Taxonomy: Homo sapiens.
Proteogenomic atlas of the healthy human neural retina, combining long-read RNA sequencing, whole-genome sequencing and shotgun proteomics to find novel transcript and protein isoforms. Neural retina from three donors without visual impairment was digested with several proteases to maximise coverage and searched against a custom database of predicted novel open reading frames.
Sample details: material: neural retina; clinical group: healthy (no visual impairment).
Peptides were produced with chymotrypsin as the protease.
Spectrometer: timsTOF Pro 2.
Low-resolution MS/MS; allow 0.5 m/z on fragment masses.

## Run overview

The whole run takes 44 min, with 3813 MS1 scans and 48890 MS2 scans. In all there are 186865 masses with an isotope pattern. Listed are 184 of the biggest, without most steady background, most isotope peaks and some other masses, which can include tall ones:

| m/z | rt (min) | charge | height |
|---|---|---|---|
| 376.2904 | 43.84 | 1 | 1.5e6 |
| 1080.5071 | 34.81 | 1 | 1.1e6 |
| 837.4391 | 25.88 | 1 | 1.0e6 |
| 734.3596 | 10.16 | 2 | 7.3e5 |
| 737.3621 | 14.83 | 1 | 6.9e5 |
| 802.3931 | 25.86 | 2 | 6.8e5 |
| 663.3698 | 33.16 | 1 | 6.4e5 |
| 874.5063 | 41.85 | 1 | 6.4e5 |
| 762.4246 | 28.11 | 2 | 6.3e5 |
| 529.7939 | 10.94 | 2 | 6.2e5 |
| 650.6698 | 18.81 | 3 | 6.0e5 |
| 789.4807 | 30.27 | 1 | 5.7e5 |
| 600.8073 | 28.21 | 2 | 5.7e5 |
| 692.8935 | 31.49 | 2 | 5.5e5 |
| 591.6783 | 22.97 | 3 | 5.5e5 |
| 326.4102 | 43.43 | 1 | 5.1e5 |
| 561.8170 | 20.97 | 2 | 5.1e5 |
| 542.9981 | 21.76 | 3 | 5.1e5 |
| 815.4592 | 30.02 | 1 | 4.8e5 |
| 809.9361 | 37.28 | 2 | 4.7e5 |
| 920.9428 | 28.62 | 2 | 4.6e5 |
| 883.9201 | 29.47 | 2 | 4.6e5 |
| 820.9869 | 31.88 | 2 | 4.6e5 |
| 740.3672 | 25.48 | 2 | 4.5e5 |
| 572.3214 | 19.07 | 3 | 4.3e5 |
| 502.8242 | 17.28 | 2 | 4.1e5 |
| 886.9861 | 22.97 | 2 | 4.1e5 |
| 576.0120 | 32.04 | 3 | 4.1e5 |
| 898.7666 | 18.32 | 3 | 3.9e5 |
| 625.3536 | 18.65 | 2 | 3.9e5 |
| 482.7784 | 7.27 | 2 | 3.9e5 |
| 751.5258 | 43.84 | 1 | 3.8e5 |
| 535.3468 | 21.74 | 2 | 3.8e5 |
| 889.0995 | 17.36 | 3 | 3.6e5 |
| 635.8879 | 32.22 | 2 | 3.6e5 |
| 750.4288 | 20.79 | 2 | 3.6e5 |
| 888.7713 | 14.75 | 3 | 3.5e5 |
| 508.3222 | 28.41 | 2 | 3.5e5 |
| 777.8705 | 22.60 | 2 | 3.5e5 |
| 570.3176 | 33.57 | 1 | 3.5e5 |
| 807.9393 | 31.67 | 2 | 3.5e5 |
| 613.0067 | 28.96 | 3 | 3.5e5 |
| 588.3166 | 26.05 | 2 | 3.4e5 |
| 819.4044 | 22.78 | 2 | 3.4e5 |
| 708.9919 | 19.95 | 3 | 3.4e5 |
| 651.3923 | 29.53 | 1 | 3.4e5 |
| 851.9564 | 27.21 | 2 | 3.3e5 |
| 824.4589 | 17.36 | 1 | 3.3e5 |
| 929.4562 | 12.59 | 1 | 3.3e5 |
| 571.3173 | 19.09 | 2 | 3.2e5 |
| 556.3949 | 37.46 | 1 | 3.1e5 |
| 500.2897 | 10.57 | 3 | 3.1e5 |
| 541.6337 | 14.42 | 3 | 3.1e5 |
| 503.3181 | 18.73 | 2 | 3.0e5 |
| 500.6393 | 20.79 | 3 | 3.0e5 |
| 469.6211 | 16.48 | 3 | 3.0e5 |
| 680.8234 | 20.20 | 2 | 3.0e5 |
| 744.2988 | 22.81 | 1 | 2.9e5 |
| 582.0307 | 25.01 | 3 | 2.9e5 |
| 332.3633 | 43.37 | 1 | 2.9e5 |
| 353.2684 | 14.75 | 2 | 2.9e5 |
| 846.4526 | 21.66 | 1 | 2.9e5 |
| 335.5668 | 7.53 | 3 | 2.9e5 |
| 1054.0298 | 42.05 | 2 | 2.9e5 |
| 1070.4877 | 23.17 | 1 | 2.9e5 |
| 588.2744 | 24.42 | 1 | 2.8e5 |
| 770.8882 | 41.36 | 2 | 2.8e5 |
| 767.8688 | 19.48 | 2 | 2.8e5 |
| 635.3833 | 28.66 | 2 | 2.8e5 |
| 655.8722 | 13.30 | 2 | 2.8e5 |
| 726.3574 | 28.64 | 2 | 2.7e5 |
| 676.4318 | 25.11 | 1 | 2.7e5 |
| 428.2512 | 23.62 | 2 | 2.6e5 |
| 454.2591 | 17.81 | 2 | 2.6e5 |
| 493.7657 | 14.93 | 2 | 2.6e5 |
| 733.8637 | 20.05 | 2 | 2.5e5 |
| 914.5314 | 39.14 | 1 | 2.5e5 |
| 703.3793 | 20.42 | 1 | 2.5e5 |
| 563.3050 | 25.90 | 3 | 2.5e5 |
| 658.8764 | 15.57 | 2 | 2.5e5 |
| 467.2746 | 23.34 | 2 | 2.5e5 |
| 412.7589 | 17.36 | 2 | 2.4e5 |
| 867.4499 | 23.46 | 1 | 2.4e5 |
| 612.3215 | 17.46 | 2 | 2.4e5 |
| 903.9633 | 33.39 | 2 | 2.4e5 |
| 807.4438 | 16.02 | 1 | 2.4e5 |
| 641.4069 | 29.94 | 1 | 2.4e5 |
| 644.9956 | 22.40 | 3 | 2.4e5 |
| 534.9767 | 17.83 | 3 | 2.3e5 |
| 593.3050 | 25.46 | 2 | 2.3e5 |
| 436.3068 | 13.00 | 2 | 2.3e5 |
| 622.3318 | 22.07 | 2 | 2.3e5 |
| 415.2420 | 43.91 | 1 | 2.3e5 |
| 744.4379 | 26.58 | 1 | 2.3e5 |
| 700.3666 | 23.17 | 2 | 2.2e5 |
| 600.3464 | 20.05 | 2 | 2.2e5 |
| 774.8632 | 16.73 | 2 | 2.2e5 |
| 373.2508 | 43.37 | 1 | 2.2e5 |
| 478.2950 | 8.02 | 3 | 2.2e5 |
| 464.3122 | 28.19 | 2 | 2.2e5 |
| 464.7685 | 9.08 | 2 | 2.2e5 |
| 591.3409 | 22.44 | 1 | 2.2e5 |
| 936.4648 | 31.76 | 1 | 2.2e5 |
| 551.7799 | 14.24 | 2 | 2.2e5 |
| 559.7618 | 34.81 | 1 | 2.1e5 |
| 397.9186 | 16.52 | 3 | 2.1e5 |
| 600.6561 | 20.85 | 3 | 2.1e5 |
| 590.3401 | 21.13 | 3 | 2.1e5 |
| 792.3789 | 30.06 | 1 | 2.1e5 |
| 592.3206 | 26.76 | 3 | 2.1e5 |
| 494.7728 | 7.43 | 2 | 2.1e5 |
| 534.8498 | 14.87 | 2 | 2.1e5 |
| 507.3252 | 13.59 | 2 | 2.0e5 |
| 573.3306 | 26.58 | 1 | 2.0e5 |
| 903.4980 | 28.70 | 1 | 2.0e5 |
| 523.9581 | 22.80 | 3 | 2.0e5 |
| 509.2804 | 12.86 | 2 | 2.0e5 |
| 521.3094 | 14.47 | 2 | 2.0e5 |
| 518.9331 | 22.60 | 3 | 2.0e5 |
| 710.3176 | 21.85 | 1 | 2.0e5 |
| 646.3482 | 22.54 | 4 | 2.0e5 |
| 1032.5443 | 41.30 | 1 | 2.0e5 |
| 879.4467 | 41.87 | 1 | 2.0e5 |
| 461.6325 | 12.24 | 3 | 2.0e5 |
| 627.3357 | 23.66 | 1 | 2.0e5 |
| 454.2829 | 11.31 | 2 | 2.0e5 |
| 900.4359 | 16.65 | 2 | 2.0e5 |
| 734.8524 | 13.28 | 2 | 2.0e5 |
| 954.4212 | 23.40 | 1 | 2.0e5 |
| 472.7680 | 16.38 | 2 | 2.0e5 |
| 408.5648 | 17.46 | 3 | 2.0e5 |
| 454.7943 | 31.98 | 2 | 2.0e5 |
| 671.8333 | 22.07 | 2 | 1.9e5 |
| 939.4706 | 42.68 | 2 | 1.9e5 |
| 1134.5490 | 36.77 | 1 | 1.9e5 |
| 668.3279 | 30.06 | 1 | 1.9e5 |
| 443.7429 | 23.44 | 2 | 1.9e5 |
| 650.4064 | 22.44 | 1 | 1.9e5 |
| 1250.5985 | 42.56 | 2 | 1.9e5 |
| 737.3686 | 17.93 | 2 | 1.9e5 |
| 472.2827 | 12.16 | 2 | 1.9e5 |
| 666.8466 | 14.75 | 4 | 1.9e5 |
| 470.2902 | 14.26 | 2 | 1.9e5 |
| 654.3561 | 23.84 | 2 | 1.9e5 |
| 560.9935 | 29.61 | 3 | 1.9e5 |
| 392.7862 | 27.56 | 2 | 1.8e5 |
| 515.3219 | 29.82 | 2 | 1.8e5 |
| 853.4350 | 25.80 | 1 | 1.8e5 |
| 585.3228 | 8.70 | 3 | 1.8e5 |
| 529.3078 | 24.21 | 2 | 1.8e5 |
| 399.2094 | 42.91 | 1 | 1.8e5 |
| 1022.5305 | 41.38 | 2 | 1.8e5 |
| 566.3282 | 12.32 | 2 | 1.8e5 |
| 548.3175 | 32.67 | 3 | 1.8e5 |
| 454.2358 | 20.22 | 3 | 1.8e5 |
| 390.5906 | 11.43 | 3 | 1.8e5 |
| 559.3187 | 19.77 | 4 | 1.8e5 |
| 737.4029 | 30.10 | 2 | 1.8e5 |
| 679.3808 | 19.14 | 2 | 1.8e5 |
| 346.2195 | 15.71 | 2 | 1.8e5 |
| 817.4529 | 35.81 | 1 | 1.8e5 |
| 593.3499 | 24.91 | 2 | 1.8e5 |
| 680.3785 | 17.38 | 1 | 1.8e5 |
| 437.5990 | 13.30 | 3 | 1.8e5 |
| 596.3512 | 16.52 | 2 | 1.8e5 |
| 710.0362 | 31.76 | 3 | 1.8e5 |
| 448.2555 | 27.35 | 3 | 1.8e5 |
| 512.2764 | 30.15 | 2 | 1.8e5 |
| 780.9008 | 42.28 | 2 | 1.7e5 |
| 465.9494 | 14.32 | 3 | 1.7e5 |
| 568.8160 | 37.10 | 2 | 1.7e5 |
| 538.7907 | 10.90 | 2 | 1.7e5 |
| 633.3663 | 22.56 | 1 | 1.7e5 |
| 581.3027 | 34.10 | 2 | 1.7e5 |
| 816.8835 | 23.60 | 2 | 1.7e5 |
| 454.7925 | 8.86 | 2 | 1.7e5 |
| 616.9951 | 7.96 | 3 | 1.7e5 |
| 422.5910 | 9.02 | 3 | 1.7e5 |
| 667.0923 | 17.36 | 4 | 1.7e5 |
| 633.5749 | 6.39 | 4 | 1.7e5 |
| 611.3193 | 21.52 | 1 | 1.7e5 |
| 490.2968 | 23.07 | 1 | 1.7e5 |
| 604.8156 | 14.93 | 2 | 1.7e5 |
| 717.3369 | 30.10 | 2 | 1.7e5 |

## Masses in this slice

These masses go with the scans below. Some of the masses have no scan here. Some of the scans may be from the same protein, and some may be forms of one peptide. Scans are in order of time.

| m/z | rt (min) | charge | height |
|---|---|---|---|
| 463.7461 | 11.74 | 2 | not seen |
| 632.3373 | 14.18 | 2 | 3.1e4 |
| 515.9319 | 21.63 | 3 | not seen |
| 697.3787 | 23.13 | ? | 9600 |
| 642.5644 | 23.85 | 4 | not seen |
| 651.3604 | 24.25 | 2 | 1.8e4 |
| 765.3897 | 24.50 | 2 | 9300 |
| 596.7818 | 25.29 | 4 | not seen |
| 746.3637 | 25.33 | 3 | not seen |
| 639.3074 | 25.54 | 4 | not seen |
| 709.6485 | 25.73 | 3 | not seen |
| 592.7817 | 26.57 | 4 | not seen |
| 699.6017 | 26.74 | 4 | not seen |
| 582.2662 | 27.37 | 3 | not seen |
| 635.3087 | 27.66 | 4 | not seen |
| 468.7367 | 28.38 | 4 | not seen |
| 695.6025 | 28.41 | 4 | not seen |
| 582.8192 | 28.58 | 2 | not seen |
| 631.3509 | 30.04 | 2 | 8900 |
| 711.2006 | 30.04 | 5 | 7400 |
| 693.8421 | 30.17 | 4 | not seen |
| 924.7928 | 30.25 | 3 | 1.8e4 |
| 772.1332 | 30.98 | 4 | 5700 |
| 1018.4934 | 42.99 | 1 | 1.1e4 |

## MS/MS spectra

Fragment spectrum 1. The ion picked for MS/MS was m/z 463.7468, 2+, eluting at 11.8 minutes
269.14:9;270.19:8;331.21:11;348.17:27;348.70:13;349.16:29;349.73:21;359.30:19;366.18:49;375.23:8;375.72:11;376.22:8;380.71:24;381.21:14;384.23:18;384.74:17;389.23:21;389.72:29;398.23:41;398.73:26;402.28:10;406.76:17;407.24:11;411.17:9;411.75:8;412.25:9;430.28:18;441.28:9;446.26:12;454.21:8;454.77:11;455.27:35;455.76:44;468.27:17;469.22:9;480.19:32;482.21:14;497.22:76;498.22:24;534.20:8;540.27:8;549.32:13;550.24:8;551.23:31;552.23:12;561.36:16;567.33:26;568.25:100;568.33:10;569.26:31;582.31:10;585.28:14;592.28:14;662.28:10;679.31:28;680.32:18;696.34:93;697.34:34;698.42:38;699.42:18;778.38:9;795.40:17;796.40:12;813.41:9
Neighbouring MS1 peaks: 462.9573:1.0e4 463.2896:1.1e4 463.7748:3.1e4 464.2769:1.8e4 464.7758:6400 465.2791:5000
Annotation: {"359.30": "y3", "430.28": "y4", "561.36": "y5", "698.42": "y6", "349.73": "y6++", "406.76": "y7++", "366.18": "b3", "497.22": "b4", "568.25": "b5", "696.34": "b6", "795.40": "b7", "398.23": "b7++", "348.17": "b3-H2O", "349.16": "b3-NH3", "480.19": "b4-NH3", "551.23": "b5-NH3", "679.31": "b6-NH3", "778.38": "b7-NH3", "454.77": "prec-H2O++", "498.22": "b4 isotope", "552.23": "b5-NH3 isotope", "697.34": "b6 isotope", "699.42": "y6 isotope"}
Proposed sequence: NNHMAKVL
Chance of being right: 0.99
From: Creatine kinase B-type (CKB, P12277) (or a close relative)

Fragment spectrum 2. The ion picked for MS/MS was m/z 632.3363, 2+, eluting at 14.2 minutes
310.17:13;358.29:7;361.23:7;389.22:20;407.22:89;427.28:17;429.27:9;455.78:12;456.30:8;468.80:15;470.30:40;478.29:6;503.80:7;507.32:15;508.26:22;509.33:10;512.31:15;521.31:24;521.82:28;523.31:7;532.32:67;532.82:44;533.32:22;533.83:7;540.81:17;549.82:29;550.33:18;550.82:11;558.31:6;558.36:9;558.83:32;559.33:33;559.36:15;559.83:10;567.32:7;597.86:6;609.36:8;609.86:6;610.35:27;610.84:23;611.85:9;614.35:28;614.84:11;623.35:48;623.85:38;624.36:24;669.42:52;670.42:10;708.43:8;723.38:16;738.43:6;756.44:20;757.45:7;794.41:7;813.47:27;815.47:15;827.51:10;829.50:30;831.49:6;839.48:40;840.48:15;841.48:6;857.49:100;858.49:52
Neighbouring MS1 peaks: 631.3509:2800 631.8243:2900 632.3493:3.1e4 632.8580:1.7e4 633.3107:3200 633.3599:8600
Annotation: {"310.17": "y3", "407.22": "y4", "508.26": "y5", "723.38": "y7", "794.41": "y8", "532.32": "y10++", "470.30": "b4", "669.42": "b6", "756.44": "b7", "857.49": "b8", "523.31": "b5-H2O", "738.43": "b7-H2O", "839.48": "b8-H2O", "623.35": "prec-H2O++", "509.33": "y5 isotope", "670.42": "b6 isotope", "757.45": "b7 isotope", "858.49": "b8 isotope"}
Proposed sequence: AELRAKSTPSGF
Chance of being right: 0.99
From: Creatine kinase B-type (CKB, P12277)

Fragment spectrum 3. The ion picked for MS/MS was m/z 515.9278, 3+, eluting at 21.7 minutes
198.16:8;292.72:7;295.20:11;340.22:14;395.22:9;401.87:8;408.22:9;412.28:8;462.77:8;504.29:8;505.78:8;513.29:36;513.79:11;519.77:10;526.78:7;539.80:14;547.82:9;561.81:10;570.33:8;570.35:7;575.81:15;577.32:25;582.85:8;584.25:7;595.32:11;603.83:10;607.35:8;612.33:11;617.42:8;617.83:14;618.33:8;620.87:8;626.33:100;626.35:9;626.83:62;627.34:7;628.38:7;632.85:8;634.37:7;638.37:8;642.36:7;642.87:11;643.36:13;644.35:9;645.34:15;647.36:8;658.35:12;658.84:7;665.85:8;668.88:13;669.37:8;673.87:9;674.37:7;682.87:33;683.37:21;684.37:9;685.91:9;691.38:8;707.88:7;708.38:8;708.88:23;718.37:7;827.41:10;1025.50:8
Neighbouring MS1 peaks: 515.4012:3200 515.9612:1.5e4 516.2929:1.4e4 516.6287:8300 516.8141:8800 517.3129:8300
Annotation: {"295.20": "y2", "584.25": "b5", "292.72": "b5++", "462.77": "b8++", "1025.50": "b9", "561.81": "b10++", "626.33": "b11++", "682.87": "b12++", "617.42": "b11-H2O++", "673.87": "b12-H2O++", "513.29": "b9++ or b4"}
Proposed sequence: NNHM[Oxidation]AKVLTPELY
Chance of being right: 0.98
From: Creatine kinase B-type (CKB, P12277)

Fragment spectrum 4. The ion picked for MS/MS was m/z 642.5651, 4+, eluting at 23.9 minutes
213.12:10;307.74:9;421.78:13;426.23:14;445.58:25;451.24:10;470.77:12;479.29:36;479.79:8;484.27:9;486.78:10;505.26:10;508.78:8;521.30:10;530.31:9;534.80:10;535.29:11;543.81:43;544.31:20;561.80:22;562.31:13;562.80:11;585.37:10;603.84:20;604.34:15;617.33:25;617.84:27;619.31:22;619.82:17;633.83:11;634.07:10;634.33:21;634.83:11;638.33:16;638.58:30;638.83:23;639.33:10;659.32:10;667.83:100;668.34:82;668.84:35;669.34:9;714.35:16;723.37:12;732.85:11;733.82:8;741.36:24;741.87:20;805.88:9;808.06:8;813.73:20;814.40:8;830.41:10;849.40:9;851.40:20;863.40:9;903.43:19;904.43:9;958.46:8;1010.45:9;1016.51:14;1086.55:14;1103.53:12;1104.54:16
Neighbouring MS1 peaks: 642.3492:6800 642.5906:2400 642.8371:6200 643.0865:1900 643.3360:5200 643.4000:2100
Annotation: {"714.35": "y6", "851.40": "y7", "426.23": "y7++", "505.26": "y9++", "561.80": "y10++", "667.83": "y12++", "741.36": "y13++", "805.88": "y14++", "863.40": "y15++", "421.78": "b7++", "479.29": "b8++", "1086.55": "b9", "543.81": "b9++", "617.33": "b10++", "723.37": "b12++", "1104.54": "y10-H2O", "619.31": "y11++ or y16+++", "638.33": "prec-H2O++++"}
Proposed sequence: KLRFPAEDEFPDLSAHNNHMAK
Chance of being right: 0.99
From: Creatine kinase B-type (CKB, P12277)

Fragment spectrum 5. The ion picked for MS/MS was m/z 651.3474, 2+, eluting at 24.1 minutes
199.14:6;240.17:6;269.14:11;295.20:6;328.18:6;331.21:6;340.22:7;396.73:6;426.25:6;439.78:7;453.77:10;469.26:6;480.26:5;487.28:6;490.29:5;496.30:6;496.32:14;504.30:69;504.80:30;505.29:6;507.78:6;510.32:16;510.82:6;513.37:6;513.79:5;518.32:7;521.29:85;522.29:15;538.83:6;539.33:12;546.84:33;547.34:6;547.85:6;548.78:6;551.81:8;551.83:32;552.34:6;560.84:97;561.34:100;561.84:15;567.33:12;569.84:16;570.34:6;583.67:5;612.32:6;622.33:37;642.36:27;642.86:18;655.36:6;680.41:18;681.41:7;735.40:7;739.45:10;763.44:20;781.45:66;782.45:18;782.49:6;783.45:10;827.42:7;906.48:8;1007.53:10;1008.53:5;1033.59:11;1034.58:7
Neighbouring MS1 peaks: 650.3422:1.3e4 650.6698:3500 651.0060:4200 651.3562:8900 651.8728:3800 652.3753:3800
Against scan 3, this peptide measures about 244.08 Da lighter. Shared peaks include that scan's y2. Moved by the same mass, divided by the ion's charge: scan 3's b5 to 340.22 (b3 here), b9 to 781.45 (b7 here), b12++ to 560.84 (b10++ here).
Annotation: {"295.20": "y2", "521.29": "y4", "622.33": "y5", "735.40": "y6", "1033.59": "y9", "269.14": "b2", "340.22": "b3", "567.33": "b5", "680.41": "b6", "781.45": "b7", "1007.53": "b9", "560.84": "b10++", "763.44": "b7-H2O", "539.33": "a5", "504.30": "b9++ or y4-NH3", "642.36": "prec-H2O++", "522.29": "y4 isotope", "681.41": "b6 isotope", "782.45": "b7 isotope", "1008.53": "b9 isotope", "1034.58": "y9 isotope"}
Proposed sequence: HMAKVLTPELY
Chance of being right: 0.99
From: Creatine kinase B-type (CKB, P12277)

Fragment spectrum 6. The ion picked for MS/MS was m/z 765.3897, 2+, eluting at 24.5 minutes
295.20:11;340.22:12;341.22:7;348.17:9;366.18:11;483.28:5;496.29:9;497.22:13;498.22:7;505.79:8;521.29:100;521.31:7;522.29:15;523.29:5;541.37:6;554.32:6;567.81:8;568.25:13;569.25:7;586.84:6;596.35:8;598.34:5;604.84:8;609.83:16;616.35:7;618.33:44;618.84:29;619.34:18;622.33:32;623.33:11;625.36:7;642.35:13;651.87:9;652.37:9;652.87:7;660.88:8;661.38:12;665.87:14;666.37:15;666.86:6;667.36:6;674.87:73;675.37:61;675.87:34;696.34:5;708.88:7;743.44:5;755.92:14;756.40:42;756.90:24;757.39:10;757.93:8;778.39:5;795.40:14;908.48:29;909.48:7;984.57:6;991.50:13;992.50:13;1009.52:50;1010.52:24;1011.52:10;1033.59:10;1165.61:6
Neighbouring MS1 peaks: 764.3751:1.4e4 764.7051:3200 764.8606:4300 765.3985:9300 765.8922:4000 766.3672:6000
Against scan 3, this peptide measures about 16.00 Da lighter. The peaks in common include that scan's y2. Moved by the same mass, divided by the ion's charge: scan 3's b5 to 568.25, b9 to 1009.52, b11++ to 618.33, b12++ to 674.87.
Annotation: {"295.20": "y2", "521.29": "y4", "622.33": "y5", "1033.59": "y9", "366.18": "b3", "497.22": "b4", "568.25": "b5", "696.34": "b6", "795.40": "b7", "908.48": "b8", "1009.52": "b9", "618.33": "b11++", "674.87": "b12++", "348.17": "b3-H2O", "778.39": "b7-NH3", "991.50": "b9-H2O", "992.50": "b9-NH3", "756.40": "prec-H2O++", "623.33": "y5 isotope", "909.48": "b8 isotope", "1010.52": "b9 isotope"}
Proposed sequence: NNHMAKVLTPELY
Chance of being right: 0.99
From: Creatine kinase B-type (CKB, P12277)

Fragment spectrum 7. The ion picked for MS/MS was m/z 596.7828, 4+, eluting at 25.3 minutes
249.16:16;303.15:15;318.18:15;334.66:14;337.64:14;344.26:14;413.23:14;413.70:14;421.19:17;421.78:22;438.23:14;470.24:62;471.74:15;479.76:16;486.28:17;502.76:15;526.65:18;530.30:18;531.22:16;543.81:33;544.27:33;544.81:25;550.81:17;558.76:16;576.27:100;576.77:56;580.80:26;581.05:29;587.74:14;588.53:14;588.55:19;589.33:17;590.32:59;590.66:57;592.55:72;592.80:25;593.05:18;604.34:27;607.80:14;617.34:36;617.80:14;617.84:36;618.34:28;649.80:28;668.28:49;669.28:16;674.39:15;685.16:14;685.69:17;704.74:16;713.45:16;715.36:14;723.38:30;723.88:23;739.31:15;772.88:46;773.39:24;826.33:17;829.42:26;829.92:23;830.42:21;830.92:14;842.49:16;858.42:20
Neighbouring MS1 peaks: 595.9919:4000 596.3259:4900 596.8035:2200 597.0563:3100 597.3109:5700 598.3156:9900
Against scan 4, the neutral mass is about 183.13 Da lighter. Shared peaks include that scan's b7++, b9++, b10++ and b12++. Shifted by that mass, divided by the ion's charge: that scan's y7 to 668.28 (y5 here), y12++ to 576.27 (y10++ here), y13++ to 649.80 (y11++ here).
Annotation: {"303.15": "y2", "668.28": "y5", "739.31": "y6", "826.33": "y7", "576.27": "y10++", "649.80": "y11++", "713.45": "b6", "842.49": "b7", "421.78": "b7++", "543.81": "b9++", "617.34": "b10++", "723.38": "b12++", "592.55": "prec-H2O++++", "669.28": "y5 isotope"}
Proposed sequence: KLRFPAEDEFPDLSAHNNHM[Oxidation]
Chance of being right: 0.99
From: Creatine kinase B-type (CKB, P12277)

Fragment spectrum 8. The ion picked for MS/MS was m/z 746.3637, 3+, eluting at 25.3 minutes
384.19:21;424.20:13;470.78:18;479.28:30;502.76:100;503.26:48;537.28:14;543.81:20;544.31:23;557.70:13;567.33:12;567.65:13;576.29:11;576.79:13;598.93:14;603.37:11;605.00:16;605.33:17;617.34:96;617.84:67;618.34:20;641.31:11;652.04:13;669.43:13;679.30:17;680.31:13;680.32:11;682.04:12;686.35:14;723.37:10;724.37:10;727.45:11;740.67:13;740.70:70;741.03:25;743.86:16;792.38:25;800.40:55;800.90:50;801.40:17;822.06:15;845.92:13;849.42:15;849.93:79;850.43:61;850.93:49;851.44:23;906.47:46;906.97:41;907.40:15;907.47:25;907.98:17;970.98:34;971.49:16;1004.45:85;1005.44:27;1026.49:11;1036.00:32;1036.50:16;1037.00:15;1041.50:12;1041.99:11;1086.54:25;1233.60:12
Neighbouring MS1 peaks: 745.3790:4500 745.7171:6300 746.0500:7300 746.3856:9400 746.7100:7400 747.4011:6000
Compared with scan 4, the neutral mass is about 330.16 Da lighter. The peaks in common include scan 4's b8++, b9, b9++, b10++ and b12++. Moved by the same mass, divided by the ion's charge: scan 4's y6 to 384.19 (y3 here), y12++ to 502.76 (y9++ here), y13++ to 576.29 (y10++ here).
Annotation: {"384.19": "y3", "679.30": "y6", "792.38": "y7", "907.40": "y8", "1004.45": "y9", "502.76": "y9++", "576.29": "y10++", "479.28": "b8++", "1086.54": "b9", "543.81": "b9++", "1233.60": "b10", "617.34": "b10++", "723.37": "b12++", "1041.50": "b18++", "849.93": "b15-H2O++", "740.70": "prec-H2O+++", "1005.44": "y9 isotope"}
Proposed sequence: KLRFPAEDEFPDLSAHNNH
Chance of being right: 0.90
From: Creatine kinase B-type (CKB, P12277)

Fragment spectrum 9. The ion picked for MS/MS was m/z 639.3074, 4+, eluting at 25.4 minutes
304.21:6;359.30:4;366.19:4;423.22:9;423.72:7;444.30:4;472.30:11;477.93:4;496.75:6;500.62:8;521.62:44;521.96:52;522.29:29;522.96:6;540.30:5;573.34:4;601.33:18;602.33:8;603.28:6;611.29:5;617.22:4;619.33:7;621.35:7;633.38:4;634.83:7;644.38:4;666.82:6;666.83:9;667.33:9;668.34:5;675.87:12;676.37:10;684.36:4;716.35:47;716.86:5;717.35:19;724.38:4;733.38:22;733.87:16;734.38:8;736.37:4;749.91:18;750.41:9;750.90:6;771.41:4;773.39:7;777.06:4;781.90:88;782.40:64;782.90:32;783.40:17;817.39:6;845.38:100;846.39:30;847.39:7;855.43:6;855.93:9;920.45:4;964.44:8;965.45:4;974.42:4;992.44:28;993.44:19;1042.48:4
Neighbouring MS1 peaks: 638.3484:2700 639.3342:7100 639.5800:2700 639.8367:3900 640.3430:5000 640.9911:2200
Annotation: {"359.30": "y3", "540.30": "y9++", "619.33": "y11++", "675.87": "y12++", "733.38": "y13++", "781.90": "y14++", "521.96": "y14+++", "304.21": "b2", "472.30": "b4", "601.33": "b5", "716.35": "b6", "845.38": "b7", "423.22": "b7++", "992.44": "b8", "496.75": "b8++", "666.83": "y12-H2O++", "974.42": "b8-H2O", "573.34": "a5", "602.33": "b5 isotope", "846.39": "b7 isotope", "993.44": "b8 isotope"}
Proposed sequence: RFPAEDEFPDLSAHNNHM[Oxidation]AKVL
Chance of being right: 0.98
From: Creatine kinase B-type (CKB, P12277)

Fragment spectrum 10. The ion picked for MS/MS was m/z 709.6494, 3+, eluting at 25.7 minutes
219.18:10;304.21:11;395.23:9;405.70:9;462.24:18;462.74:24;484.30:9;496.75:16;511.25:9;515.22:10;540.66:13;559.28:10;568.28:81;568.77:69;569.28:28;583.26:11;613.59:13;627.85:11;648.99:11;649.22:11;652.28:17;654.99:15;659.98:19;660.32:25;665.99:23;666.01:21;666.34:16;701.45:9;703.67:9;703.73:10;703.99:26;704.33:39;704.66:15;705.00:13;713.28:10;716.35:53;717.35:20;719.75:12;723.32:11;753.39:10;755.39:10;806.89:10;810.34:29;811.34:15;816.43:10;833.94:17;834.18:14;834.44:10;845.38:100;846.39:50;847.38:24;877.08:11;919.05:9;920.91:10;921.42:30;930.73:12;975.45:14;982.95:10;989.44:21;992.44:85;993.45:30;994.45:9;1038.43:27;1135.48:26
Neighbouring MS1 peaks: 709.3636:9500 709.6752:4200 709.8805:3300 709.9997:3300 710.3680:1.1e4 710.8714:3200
Compared with scan 9, the neutral mass is about 427.27 Da lighter. The peaks in common include that scan's b2, b6, b7, b8 and b8++. Moved by the same mass, divided by the ion's charge: that scan's y11++ to 405.70 (y7++ here), y12++ to 462.24 (y8++ here), y14++ to 568.28 (y10++ here).
Annotation: {"515.22": "y4", "652.28": "y5", "723.32": "y6", "810.34": "y7", "405.70": "y7++", "462.24": "y8++", "1038.43": "y9", "1135.48": "y10", "568.28": "y10++", "304.21": "b2", "716.35": "b6", "845.38": "b7", "992.44": "b8", "496.75": "b8++", "806.89": "b14++", "921.42": "b16++", "989.44": "b17++", "583.26": "b5-H2O", "975.45": "b8-NH3", "703.99": "prec-H2O+++", "717.35": "b6 isotope", "811.34": "y7 isotope", "846.39": "b7 isotope", "993.45": "b8 isotope"}
Proposed sequence: RFPAEDEFPDLSAHNNHM
Chance of being right: 0.99
From: Creatine kinase B-type (CKB, P12277)

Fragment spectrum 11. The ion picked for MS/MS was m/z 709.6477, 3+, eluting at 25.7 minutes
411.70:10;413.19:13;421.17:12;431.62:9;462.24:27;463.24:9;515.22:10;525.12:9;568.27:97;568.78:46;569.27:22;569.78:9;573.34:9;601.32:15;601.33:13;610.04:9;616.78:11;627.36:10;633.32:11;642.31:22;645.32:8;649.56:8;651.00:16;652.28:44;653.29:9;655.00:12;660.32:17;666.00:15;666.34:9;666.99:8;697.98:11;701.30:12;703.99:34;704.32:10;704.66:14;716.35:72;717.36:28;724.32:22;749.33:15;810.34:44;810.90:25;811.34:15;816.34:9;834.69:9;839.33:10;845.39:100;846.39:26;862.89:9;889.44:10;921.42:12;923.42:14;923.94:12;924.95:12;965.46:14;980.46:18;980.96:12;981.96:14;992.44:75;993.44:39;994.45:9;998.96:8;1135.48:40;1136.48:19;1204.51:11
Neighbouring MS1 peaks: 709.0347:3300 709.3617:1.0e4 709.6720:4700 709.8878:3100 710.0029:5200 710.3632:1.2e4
Same precursor as scan 10 and at about the same time. Recurring here: scan 10's b7, b8, y4, y5, y7, y8++, y10 and y10++.
Annotation: {"515.22": "y4", "652.28": "y5", "810.34": "y7", "923.42": "y8", "462.24": "y8++", "1135.48": "y10", "568.27": "y10++", "601.32": "b5", "716.35": "b6", "845.39": "b7", "992.44": "b8", "1204.51": "b10", "573.34": "a5", "703.99": "prec-H2O+++", "653.29": "y5 isotope", "717.36": "b6 isotope", "846.39": "b7 isotope", "993.44": "b8 isotope", "1136.48": "y10 isotope"}
Proposed sequence: RFPAEDEFPDLSAHNNHM
Chance of being right: 0.90
From: Creatine kinase B-type (CKB, P12277)

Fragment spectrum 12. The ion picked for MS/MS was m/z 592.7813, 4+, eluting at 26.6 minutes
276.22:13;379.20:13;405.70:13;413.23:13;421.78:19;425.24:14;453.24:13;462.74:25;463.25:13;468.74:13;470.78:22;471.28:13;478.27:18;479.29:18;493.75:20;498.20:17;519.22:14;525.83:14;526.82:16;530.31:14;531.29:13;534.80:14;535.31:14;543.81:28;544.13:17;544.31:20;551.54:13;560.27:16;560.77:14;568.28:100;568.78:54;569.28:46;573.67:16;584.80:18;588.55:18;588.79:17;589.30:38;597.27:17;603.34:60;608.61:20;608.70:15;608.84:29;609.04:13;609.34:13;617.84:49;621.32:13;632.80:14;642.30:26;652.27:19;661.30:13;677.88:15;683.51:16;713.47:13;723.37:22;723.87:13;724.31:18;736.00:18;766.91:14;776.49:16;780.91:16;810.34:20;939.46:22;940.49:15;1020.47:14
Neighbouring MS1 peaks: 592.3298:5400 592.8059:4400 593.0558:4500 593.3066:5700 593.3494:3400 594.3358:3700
Compared with scan 7, this peptide measures about 16.01 Da lighter. The peaks in common include scan 7's b6 and b7++. Shifted by that mass, divided by the ion's charge: scan 7's y5 to 652.27, y7 to 810.34, y10++ to 568.28.
Annotation: {"652.27": "y5", "810.34": "y7", "568.28": "y10++", "713.47": "b6", "421.78": "b7++", "479.29": "b8++", "498.20": "y4-NH3", "1020.47": "y9-H2O", "723.37": "y6 or b12++", "588.55": "prec-H2O++++"}
Proposed sequence: KLRFPAEDEFPDLSAHNNHM
Chance of being right: 0.99
From: Creatine kinase B-type (CKB, P12277)

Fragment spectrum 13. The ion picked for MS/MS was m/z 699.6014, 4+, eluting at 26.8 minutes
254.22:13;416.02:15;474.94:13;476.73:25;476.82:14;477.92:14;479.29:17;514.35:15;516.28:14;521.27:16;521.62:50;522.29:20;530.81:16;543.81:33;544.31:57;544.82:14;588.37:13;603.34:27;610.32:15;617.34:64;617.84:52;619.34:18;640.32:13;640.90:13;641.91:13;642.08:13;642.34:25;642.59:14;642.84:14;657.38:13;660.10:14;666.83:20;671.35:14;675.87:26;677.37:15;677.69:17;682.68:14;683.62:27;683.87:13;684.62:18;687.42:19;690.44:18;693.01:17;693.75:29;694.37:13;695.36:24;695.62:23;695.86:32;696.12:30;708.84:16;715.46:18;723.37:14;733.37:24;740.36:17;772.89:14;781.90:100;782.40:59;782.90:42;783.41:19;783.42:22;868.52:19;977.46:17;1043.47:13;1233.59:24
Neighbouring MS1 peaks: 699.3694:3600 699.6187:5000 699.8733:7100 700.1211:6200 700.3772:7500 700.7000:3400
Compared with scan 9, the neutral mass is about 241.18 Da heavier. Recurring here: scan 9's y12++, y13++, y14++ and y14+++. Shifted by that mass, divided by the ion's charge: scan 9's b7++ to 543.81 (b9++ here), b8 to 1233.59 (b10 here), b8++ to 617.34 (b10++ here).
Annotation: {"675.87": "y12++", "733.37": "y13++", "781.90": "y14++", "521.62": "y14+++", "977.46": "y17++", "642.34": "b5", "479.29": "b8++", "543.81": "b9++", "1233.59": "b10", "617.34": "b10++", "723.37": "b12++"}
Proposed sequence: KLRFPAEDEFPDLSAHNNHM[Oxidation]AKVL
Chance of being right: 0.90
From: Creatine kinase B-type (CKB, P12277)

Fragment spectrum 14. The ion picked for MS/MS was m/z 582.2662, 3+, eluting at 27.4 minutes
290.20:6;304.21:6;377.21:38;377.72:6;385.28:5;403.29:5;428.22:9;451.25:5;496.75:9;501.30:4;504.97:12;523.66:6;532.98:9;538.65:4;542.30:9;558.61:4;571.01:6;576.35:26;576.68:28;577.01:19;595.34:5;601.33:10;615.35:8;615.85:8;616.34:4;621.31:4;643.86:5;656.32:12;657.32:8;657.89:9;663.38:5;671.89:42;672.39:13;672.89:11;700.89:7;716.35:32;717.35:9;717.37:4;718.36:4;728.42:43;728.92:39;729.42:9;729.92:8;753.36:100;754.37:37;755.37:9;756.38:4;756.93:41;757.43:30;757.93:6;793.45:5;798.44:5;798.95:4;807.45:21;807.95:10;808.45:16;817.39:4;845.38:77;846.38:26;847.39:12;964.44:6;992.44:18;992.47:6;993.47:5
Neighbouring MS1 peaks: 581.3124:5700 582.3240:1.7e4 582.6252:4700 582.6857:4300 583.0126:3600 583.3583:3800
Compared with scan 11, the neutral mass is about 382.14 Da lighter. Recurring here: that scan's b5, b6, b7 and b8. Moved by the same mass, divided by the ion's charge: scan 11's y7 to 428.22 (y4 here), y10 to 753.36 (y7 here), y10++ to 377.21 (y7++ here).
Annotation: {"428.22": "y4", "656.32": "y6", "753.36": "y7", "377.21": "y7++", "304.21": "b2", "601.33": "b5", "716.35": "b6", "845.38": "b7", "992.44": "b8", "496.75": "b8++", "576.35": "prec-H2O+++", "717.35": "b6 isotope", "754.37": "y7 isotope", "846.38": "b7 isotope"}
Proposed sequence: RFPAEDEFPDLSAHN
Chance of being right: 0.99
From: Creatine kinase B-type (CKB, P12277)

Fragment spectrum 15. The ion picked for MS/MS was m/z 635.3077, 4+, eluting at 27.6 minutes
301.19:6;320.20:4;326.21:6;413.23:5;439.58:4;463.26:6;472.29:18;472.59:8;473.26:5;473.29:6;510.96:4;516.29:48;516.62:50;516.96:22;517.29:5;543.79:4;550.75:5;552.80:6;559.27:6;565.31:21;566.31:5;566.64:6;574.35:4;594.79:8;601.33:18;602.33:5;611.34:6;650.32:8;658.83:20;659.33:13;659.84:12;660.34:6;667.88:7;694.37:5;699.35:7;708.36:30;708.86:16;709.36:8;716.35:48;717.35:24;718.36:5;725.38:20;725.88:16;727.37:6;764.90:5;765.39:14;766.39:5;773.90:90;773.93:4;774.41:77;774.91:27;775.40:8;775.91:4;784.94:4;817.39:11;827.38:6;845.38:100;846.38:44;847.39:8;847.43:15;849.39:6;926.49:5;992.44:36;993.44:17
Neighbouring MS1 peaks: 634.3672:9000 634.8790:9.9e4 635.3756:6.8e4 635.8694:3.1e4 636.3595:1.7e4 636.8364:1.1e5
Against scan 9, this peptide measures about 16.00 Da lighter. Shared peaks include that scan's b4, b5, b6, b7 and b8. Moved by the same mass, divided by the ion's charge: that scan's y11++ to 611.34, y12++ to 667.88, y13++ to 725.38, y14++ to 773.90, y14+++ to 516.62.
Annotation: {"926.49": "y8", "611.34": "y11++", "667.88": "y12++", "725.38": "y13++", "773.90": "y14++", "516.62": "y14+++", "565.31": "y15+++", "472.29": "b4", "601.33": "b5", "301.19": "b5++", "716.35": "b6", "845.38": "b7", "992.44": "b8", "699.35": "b6-NH3", "827.38": "b7-H2O", "650.32": "b11-H2O++", "817.39": "a7", "717.35": "b6 isotope", "846.38": "b7 isotope", "993.44": "b8 isotope"}
Proposed sequence: RFPAEDEFPDLSAHNNHMAKVL
Chance of being right: 0.99
From: Creatine kinase B-type (CKB, P12277)

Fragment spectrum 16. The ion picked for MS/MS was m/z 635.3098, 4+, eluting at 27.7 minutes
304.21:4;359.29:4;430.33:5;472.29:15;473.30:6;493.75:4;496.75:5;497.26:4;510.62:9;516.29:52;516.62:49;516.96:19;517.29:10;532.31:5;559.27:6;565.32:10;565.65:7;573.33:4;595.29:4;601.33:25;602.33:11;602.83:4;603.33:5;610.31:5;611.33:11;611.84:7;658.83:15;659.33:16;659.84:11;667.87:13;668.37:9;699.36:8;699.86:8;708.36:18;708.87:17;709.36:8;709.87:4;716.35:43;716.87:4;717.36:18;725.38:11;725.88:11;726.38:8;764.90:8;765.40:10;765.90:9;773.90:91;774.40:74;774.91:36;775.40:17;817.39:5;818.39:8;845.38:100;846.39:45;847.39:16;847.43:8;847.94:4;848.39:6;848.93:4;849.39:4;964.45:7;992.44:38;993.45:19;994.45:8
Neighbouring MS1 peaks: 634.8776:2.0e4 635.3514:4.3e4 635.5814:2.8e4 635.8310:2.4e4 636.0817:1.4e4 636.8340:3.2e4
The same precursor as scan 15 and at about the same time. The peaks in common include that scan's b7, b8, y11++, y12++, y13++, y14++, y14+++ and y15+++.
Annotation: {"359.29": "y3", "430.33": "y4", "611.33": "y11++", "667.87": "y12++", "725.38": "y13++", "773.90": "y14++", "516.29": "y14+++", "565.32": "y15+++", "304.21": "b2", "472.29": "b4", "601.33": "b5", "716.35": "b6", "845.38": "b7", "992.44": "b8", "496.75": "b8++", "699.36": "b6-NH3", "573.33": "a5", "817.39": "a7", "964.45": "a8", "473.30": "b4 isotope", "602.33": "b5 isotope", "846.39": "b7 isotope", "993.45": "b8 isotope"}
Proposed sequence: RFPAEDEFPDLSAHNNHMAKVL
Chance of being right: 0.99
From: Creatine kinase B-type (CKB, P12277)

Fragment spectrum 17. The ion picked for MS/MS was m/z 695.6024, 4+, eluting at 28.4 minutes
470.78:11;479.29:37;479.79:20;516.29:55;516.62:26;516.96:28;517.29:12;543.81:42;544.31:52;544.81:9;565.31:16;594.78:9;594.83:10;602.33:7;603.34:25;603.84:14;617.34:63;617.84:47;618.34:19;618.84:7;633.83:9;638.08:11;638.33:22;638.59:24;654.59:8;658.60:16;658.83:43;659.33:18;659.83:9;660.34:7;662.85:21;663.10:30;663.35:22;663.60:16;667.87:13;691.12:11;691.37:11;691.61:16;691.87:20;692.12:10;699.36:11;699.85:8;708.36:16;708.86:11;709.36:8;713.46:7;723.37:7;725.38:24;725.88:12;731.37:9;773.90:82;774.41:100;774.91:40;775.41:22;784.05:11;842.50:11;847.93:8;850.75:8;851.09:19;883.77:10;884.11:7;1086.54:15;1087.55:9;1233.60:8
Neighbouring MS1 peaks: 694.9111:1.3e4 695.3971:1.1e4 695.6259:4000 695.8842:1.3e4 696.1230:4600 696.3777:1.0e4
Compared with scan 13, this peptide measures about 16.00 Da lighter. The peaks in common include scan 13's b8++, b9++, b10, b10++ and b12++. Shifted by that mass, divided by the ion's charge: scan 13's y12++ to 667.87, y13++ to 725.38, y14++ to 773.90, y14+++ to 516.29.
Annotation: {"667.87": "y12++", "725.38": "y13++", "773.90": "y14++", "516.29": "y14+++", "713.46": "b6", "842.50": "b7", "479.29": "b8++", "1086.54": "b9", "543.81": "b9++", "1233.60": "b10", "617.34": "b10++", "723.37": "b12++", "691.12": "prec-H2O++++", "1087.55": "b9 isotope"}
Proposed sequence: KLRFPAEDEFPDLSAHNNHMAKVL
Chance of being right: 0.99
From: Creatine kinase B-type (CKB, P12277)

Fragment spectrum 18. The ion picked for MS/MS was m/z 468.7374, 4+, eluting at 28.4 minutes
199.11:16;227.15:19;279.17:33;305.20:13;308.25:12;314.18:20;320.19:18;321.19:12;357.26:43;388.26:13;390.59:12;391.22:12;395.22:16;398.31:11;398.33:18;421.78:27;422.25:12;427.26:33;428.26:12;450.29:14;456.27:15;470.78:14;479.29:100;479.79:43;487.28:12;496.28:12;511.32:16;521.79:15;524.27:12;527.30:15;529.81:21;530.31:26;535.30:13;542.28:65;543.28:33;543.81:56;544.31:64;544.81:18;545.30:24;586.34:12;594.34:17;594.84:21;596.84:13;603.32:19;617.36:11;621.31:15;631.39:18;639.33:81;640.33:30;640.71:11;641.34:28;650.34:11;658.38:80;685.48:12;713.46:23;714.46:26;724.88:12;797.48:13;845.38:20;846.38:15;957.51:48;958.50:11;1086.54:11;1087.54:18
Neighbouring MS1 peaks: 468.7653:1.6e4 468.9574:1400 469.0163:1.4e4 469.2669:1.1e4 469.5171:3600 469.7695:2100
Against scan 8, this peptide measures about 365.15 Da lighter. Recurring here: that scan's b8++, b9, b9++ and b10++. Moved by the same mass: scan 8's y6 to 314.18 (y3 here), y7 to 427.26 (y4 here), y8 to 542.28 (y5 here), y9 to 639.33 (y6 here).
Annotation: {"227.15": "y2", "314.18": "y3", "427.26": "y4", "542.28": "y5", "639.33": "y6", "398.33": "b3", "713.46": "b6", "357.26": "b6++", "421.78": "b7++", "957.51": "b8", "479.29": "b8++", "1086.54": "b9", "543.81": "b9++", "617.36": "b10++", "524.27": "y5-H2O", "621.31": "y6-H2O", "714.46": "b12-H2O++", "685.48": "a6", "320.19": "y6++ or b8+++", "428.26": "y4 isotope", "640.33": "y6 isotope", "958.50": "b8 isotope"}
Proposed sequence: KLRFPAEDEFPDLSAH
Chance of being right: 0.99
From: Creatine kinase B-type (CKB, P12277)

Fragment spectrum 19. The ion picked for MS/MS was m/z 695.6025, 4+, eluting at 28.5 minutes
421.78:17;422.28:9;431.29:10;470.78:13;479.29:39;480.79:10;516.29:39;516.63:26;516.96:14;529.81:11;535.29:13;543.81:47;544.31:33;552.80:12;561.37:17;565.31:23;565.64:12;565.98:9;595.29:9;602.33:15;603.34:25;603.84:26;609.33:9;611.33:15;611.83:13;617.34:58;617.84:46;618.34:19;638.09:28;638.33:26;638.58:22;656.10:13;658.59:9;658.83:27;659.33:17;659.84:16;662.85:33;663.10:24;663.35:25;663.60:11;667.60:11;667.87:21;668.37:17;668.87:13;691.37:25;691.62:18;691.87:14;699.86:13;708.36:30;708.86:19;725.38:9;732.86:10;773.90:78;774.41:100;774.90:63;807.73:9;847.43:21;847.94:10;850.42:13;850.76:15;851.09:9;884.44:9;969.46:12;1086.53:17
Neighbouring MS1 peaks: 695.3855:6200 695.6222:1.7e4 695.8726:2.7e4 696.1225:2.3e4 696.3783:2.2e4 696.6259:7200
Same precursor as scan 17 and at about the same time. Recurring here: that scan's b8++, b9, b9++, b10++, y12++, y13++, y14++ and y14+++.
Annotation: {"561.37": "y5", "667.87": "y12++", "725.38": "y13++", "773.90": "y14++", "516.29": "y14+++", "847.43": "y15++", "969.46": "y17++", "421.78": "b7++", "479.29": "b8++", "1086.53": "b9", "543.81": "b9++", "617.34": "b10++", "691.37": "prec-H2O++++"}
Proposed sequence: KLRFPAEDEFPDLSAHNNHMAKVL
Chance of being right: 0.99
From: Creatine kinase B-type (CKB, P12277)

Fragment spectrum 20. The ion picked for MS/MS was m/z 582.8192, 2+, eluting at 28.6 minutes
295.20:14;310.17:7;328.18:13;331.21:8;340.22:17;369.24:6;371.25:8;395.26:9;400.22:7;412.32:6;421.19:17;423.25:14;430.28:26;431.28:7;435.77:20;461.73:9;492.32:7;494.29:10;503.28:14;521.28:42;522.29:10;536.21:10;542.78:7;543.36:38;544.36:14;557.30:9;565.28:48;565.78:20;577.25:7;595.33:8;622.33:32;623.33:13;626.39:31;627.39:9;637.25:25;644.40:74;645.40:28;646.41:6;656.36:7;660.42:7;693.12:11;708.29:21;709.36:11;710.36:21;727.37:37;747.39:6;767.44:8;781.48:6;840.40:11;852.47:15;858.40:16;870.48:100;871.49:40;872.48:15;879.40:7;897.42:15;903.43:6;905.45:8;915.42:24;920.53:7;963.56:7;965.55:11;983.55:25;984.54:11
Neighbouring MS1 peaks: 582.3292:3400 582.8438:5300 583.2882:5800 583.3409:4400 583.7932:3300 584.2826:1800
Against scan 5, the neutral mass is about 137.06 Da lighter. The peaks in common include that scan's y2, y4 and y5. Moved by the same mass, divided by the ion's charge: scan 5's b5 to 430.28 (b4 here), b6 to 543.36 (b5 here), b7 to 644.40 (b6 here), b9 to 870.48 (b8 here), b10++ to 492.32 (b9++ here).
Annotation: {"295.20": "y2", "521.28": "y4", "622.33": "y5", "331.21": "b3", "430.28": "b4", "543.36": "b5", "644.40": "b6", "870.48": "b8", "983.55": "b9", "492.32": "b9++", "503.28": "y4-H2O", "412.32": "b4-H2O", "626.39": "b6-H2O", "852.47": "b8-H2O", "965.55": "b9-H2O", "431.28": "b4 isotope", "522.29": "y4 isotope", "544.36": "b5 isotope", "623.33": "y5 isotope", "645.40": "b6 isotope", "871.49": "b8 isotope", "984.54": "b9 isotope"}
Proposed sequence: MAKVLTPELY
Chance of being right: 0.99
From: Creatine kinase B-type (CKB, P12277)

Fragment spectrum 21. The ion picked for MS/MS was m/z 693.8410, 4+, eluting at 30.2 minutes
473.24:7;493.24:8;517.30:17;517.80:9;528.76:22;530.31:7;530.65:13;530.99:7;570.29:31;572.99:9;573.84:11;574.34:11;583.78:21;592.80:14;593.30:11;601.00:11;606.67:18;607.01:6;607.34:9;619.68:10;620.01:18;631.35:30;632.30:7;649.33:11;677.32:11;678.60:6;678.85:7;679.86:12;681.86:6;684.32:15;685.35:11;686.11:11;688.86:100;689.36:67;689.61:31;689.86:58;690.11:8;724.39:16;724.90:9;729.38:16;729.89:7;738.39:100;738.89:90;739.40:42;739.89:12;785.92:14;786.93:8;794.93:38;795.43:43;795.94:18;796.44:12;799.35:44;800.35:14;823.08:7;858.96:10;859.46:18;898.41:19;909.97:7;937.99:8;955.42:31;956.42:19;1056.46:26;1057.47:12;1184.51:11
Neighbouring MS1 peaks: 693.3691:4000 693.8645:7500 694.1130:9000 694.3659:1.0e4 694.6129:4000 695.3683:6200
Annotation: {"473.24": "y4", "570.29": "y5", "684.32": "y6", "799.35": "y7", "898.41": "y8", "955.42": "y9", "1056.46": "y10", "528.76": "y10++", "1184.51": "y11", "592.80": "y11++", "649.33": "y12++", "517.30": "b10++", "573.84": "b11++", "631.35": "b12++", "688.86": "b13++", "738.39": "b14++", "794.93": "b15++", "858.96": "b16++", "909.97": "b17++", "937.99": "b18++", "679.86": "b13-H2O++", "785.92": "b15-H2O++", "800.35": "y7 isotope", "956.42": "y9 isotope", "1057.47": "y10 isotope"}
Proposed sequence: RAKSTPSGFTLDDVIQTGVDNPGHPY
Chance of being right: 0.99
From: Creatine kinase B-type (CKB, P12277)

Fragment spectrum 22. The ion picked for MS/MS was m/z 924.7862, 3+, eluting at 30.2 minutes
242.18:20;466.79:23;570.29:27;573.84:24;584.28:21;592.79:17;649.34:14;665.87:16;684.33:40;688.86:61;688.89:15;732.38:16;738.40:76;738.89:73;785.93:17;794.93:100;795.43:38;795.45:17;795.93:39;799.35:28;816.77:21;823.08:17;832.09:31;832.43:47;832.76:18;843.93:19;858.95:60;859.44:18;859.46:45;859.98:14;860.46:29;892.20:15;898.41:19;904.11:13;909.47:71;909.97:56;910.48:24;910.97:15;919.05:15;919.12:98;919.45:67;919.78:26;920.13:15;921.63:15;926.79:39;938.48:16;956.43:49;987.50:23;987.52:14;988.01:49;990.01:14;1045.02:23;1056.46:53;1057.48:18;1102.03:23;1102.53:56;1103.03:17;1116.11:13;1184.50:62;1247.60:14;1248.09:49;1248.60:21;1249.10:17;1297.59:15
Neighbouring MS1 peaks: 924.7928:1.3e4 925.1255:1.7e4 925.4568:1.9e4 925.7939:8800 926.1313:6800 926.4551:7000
The same neutral mass as scan 21, in a different charge state and at about the same time. The peaks in common include scan 21's y5, y6, y7, y8, y10, y11, y11++ and y12++.
Annotation: {"570.29": "y5", "684.33": "y6", "799.35": "y7", "898.41": "y8", "1056.46": "y10", "1184.50": "y11", "592.79": "y11++", "1297.59": "y12", "649.34": "y12++", "466.79": "b9++", "573.84": "b11++", "688.86": "b13++", "738.40": "b14++", "794.93": "b15++", "858.95": "b16++", "909.47": "b17++", "988.01": "b19++", "1045.02": "b20++", "1102.53": "b21++", "1248.09": "b24++", "832.43": "b24+++", "785.93": "b15-H2O++", "938.48": "b18++ or y9-NH3", "919.12": "prec-H2O+++", "1057.48": "y10 isotope"}
Proposed sequence: RAKSTPSGFTLDDVIQTGVDNPGHPY
Chance of being right: 0.90
From: Creatine kinase B-type (CKB, P12277)

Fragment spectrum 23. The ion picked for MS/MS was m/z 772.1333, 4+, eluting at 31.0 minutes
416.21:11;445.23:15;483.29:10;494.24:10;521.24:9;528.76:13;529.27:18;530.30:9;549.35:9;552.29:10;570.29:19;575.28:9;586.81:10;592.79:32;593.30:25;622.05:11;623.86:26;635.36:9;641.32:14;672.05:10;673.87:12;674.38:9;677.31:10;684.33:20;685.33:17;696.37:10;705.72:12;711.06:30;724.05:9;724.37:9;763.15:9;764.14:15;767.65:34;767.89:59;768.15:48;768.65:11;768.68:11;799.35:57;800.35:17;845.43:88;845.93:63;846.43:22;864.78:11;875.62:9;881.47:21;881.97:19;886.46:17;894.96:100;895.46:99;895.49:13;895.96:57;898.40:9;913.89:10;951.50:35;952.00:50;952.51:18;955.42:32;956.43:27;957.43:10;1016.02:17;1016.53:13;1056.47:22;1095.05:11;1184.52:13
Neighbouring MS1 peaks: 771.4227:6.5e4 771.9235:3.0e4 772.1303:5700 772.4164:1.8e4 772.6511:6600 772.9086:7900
Compared with scan 22, this peptide measures about 313.17 Da heavier. Recurring here: scan 22's y5, y6, y7, y8, y10, y11 and y11++. Moved by the same mass, divided by the ion's charge: that scan's b13++ to 845.43 (b16++ here), b14++ to 894.96 (b17++ here), b15++ to 952.00 (b18++ here), b16++ to 1016.02 (b19++ here).
Annotation: {"416.21": "y3", "570.29": "y5", "684.33": "y6", "799.35": "y7", "898.40": "y8", "955.42": "y9", "1056.47": "y10", "528.76": "y10++", "1184.52": "y11", "592.79": "y11++", "673.87": "b13++", "845.43": "b16++", "894.96": "b17++", "952.00": "b18++", "1016.02": "b19++", "1095.05": "b21++", "552.29": "y5-H2O", "767.89": "prec-H2O++++", "800.35": "y7 isotope"}
Proposed sequence: AELRAKSTPSGFTLDDVIQTGVDNPGHPY
Chance of being right: 0.90
From: Creatine kinase B-type (CKB, P12277)

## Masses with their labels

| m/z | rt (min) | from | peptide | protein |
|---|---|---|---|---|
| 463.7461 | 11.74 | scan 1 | NNHMAKVL | CKB (or a close relative) |
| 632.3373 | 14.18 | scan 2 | AELRAKSTPSGF | CKB |
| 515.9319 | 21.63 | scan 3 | NNHM[Oxidation]AKVLTPELY | CKB |
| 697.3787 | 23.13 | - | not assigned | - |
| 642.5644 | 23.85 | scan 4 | KLRFPAEDEFPDLSAHNNHMAK | CKB |
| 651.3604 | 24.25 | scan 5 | HMAKVLTPELY | CKB |
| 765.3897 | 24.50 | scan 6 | NNHMAKVLTPELY | CKB |
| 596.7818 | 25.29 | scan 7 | KLRFPAEDEFPDLSAHNNHM[Oxidation] | CKB |
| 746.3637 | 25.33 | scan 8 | KLRFPAEDEFPDLSAHNNH | CKB |
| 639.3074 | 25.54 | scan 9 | RFPAEDEFPDLSAHNNHM[Oxidation]AKVL | CKB |
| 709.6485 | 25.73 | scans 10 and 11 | RFPAEDEFPDLSAHNNHM | CKB |
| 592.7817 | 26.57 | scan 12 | KLRFPAEDEFPDLSAHNNHM | CKB |
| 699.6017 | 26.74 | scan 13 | KLRFPAEDEFPDLSAHNNHM[Oxidation]AKVL | CKB |
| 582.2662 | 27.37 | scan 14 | RFPAEDEFPDLSAHN | CKB |
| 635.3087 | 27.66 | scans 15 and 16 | RFPAEDEFPDLSAHNNHMAKVL | CKB |
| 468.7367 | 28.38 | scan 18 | KLRFPAEDEFPDLSAH | CKB |
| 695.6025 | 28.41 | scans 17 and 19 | KLRFPAEDEFPDLSAHNNHMAKVL | CKB |
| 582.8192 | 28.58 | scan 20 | MAKVLTPELY | CKB |
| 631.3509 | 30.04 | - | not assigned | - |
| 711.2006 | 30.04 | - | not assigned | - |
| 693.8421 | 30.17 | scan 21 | RAKSTPSGFTLDDVIQTGVDNPGHPY | CKB |
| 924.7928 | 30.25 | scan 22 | RAKSTPSGFTLDDVIQTGVDNPGHPY | CKB |
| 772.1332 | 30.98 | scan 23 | AELRAKSTPSGFTLDDVIQTGVDNPGHPY | CKB |
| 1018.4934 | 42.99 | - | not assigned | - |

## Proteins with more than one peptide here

- Scans 1, 2, 3, 4, 5, 6, 7, 8, 9, 10, 11, 12, 13, 14, 15, 16, 17, 18, 19, 20, 21, 22 and 23: 15 peptides of Creatine kinase B-type (CKB, P12277). These scans cover residues 11-68 of its 381 residues. 1 of the peptides could also come from a close relative.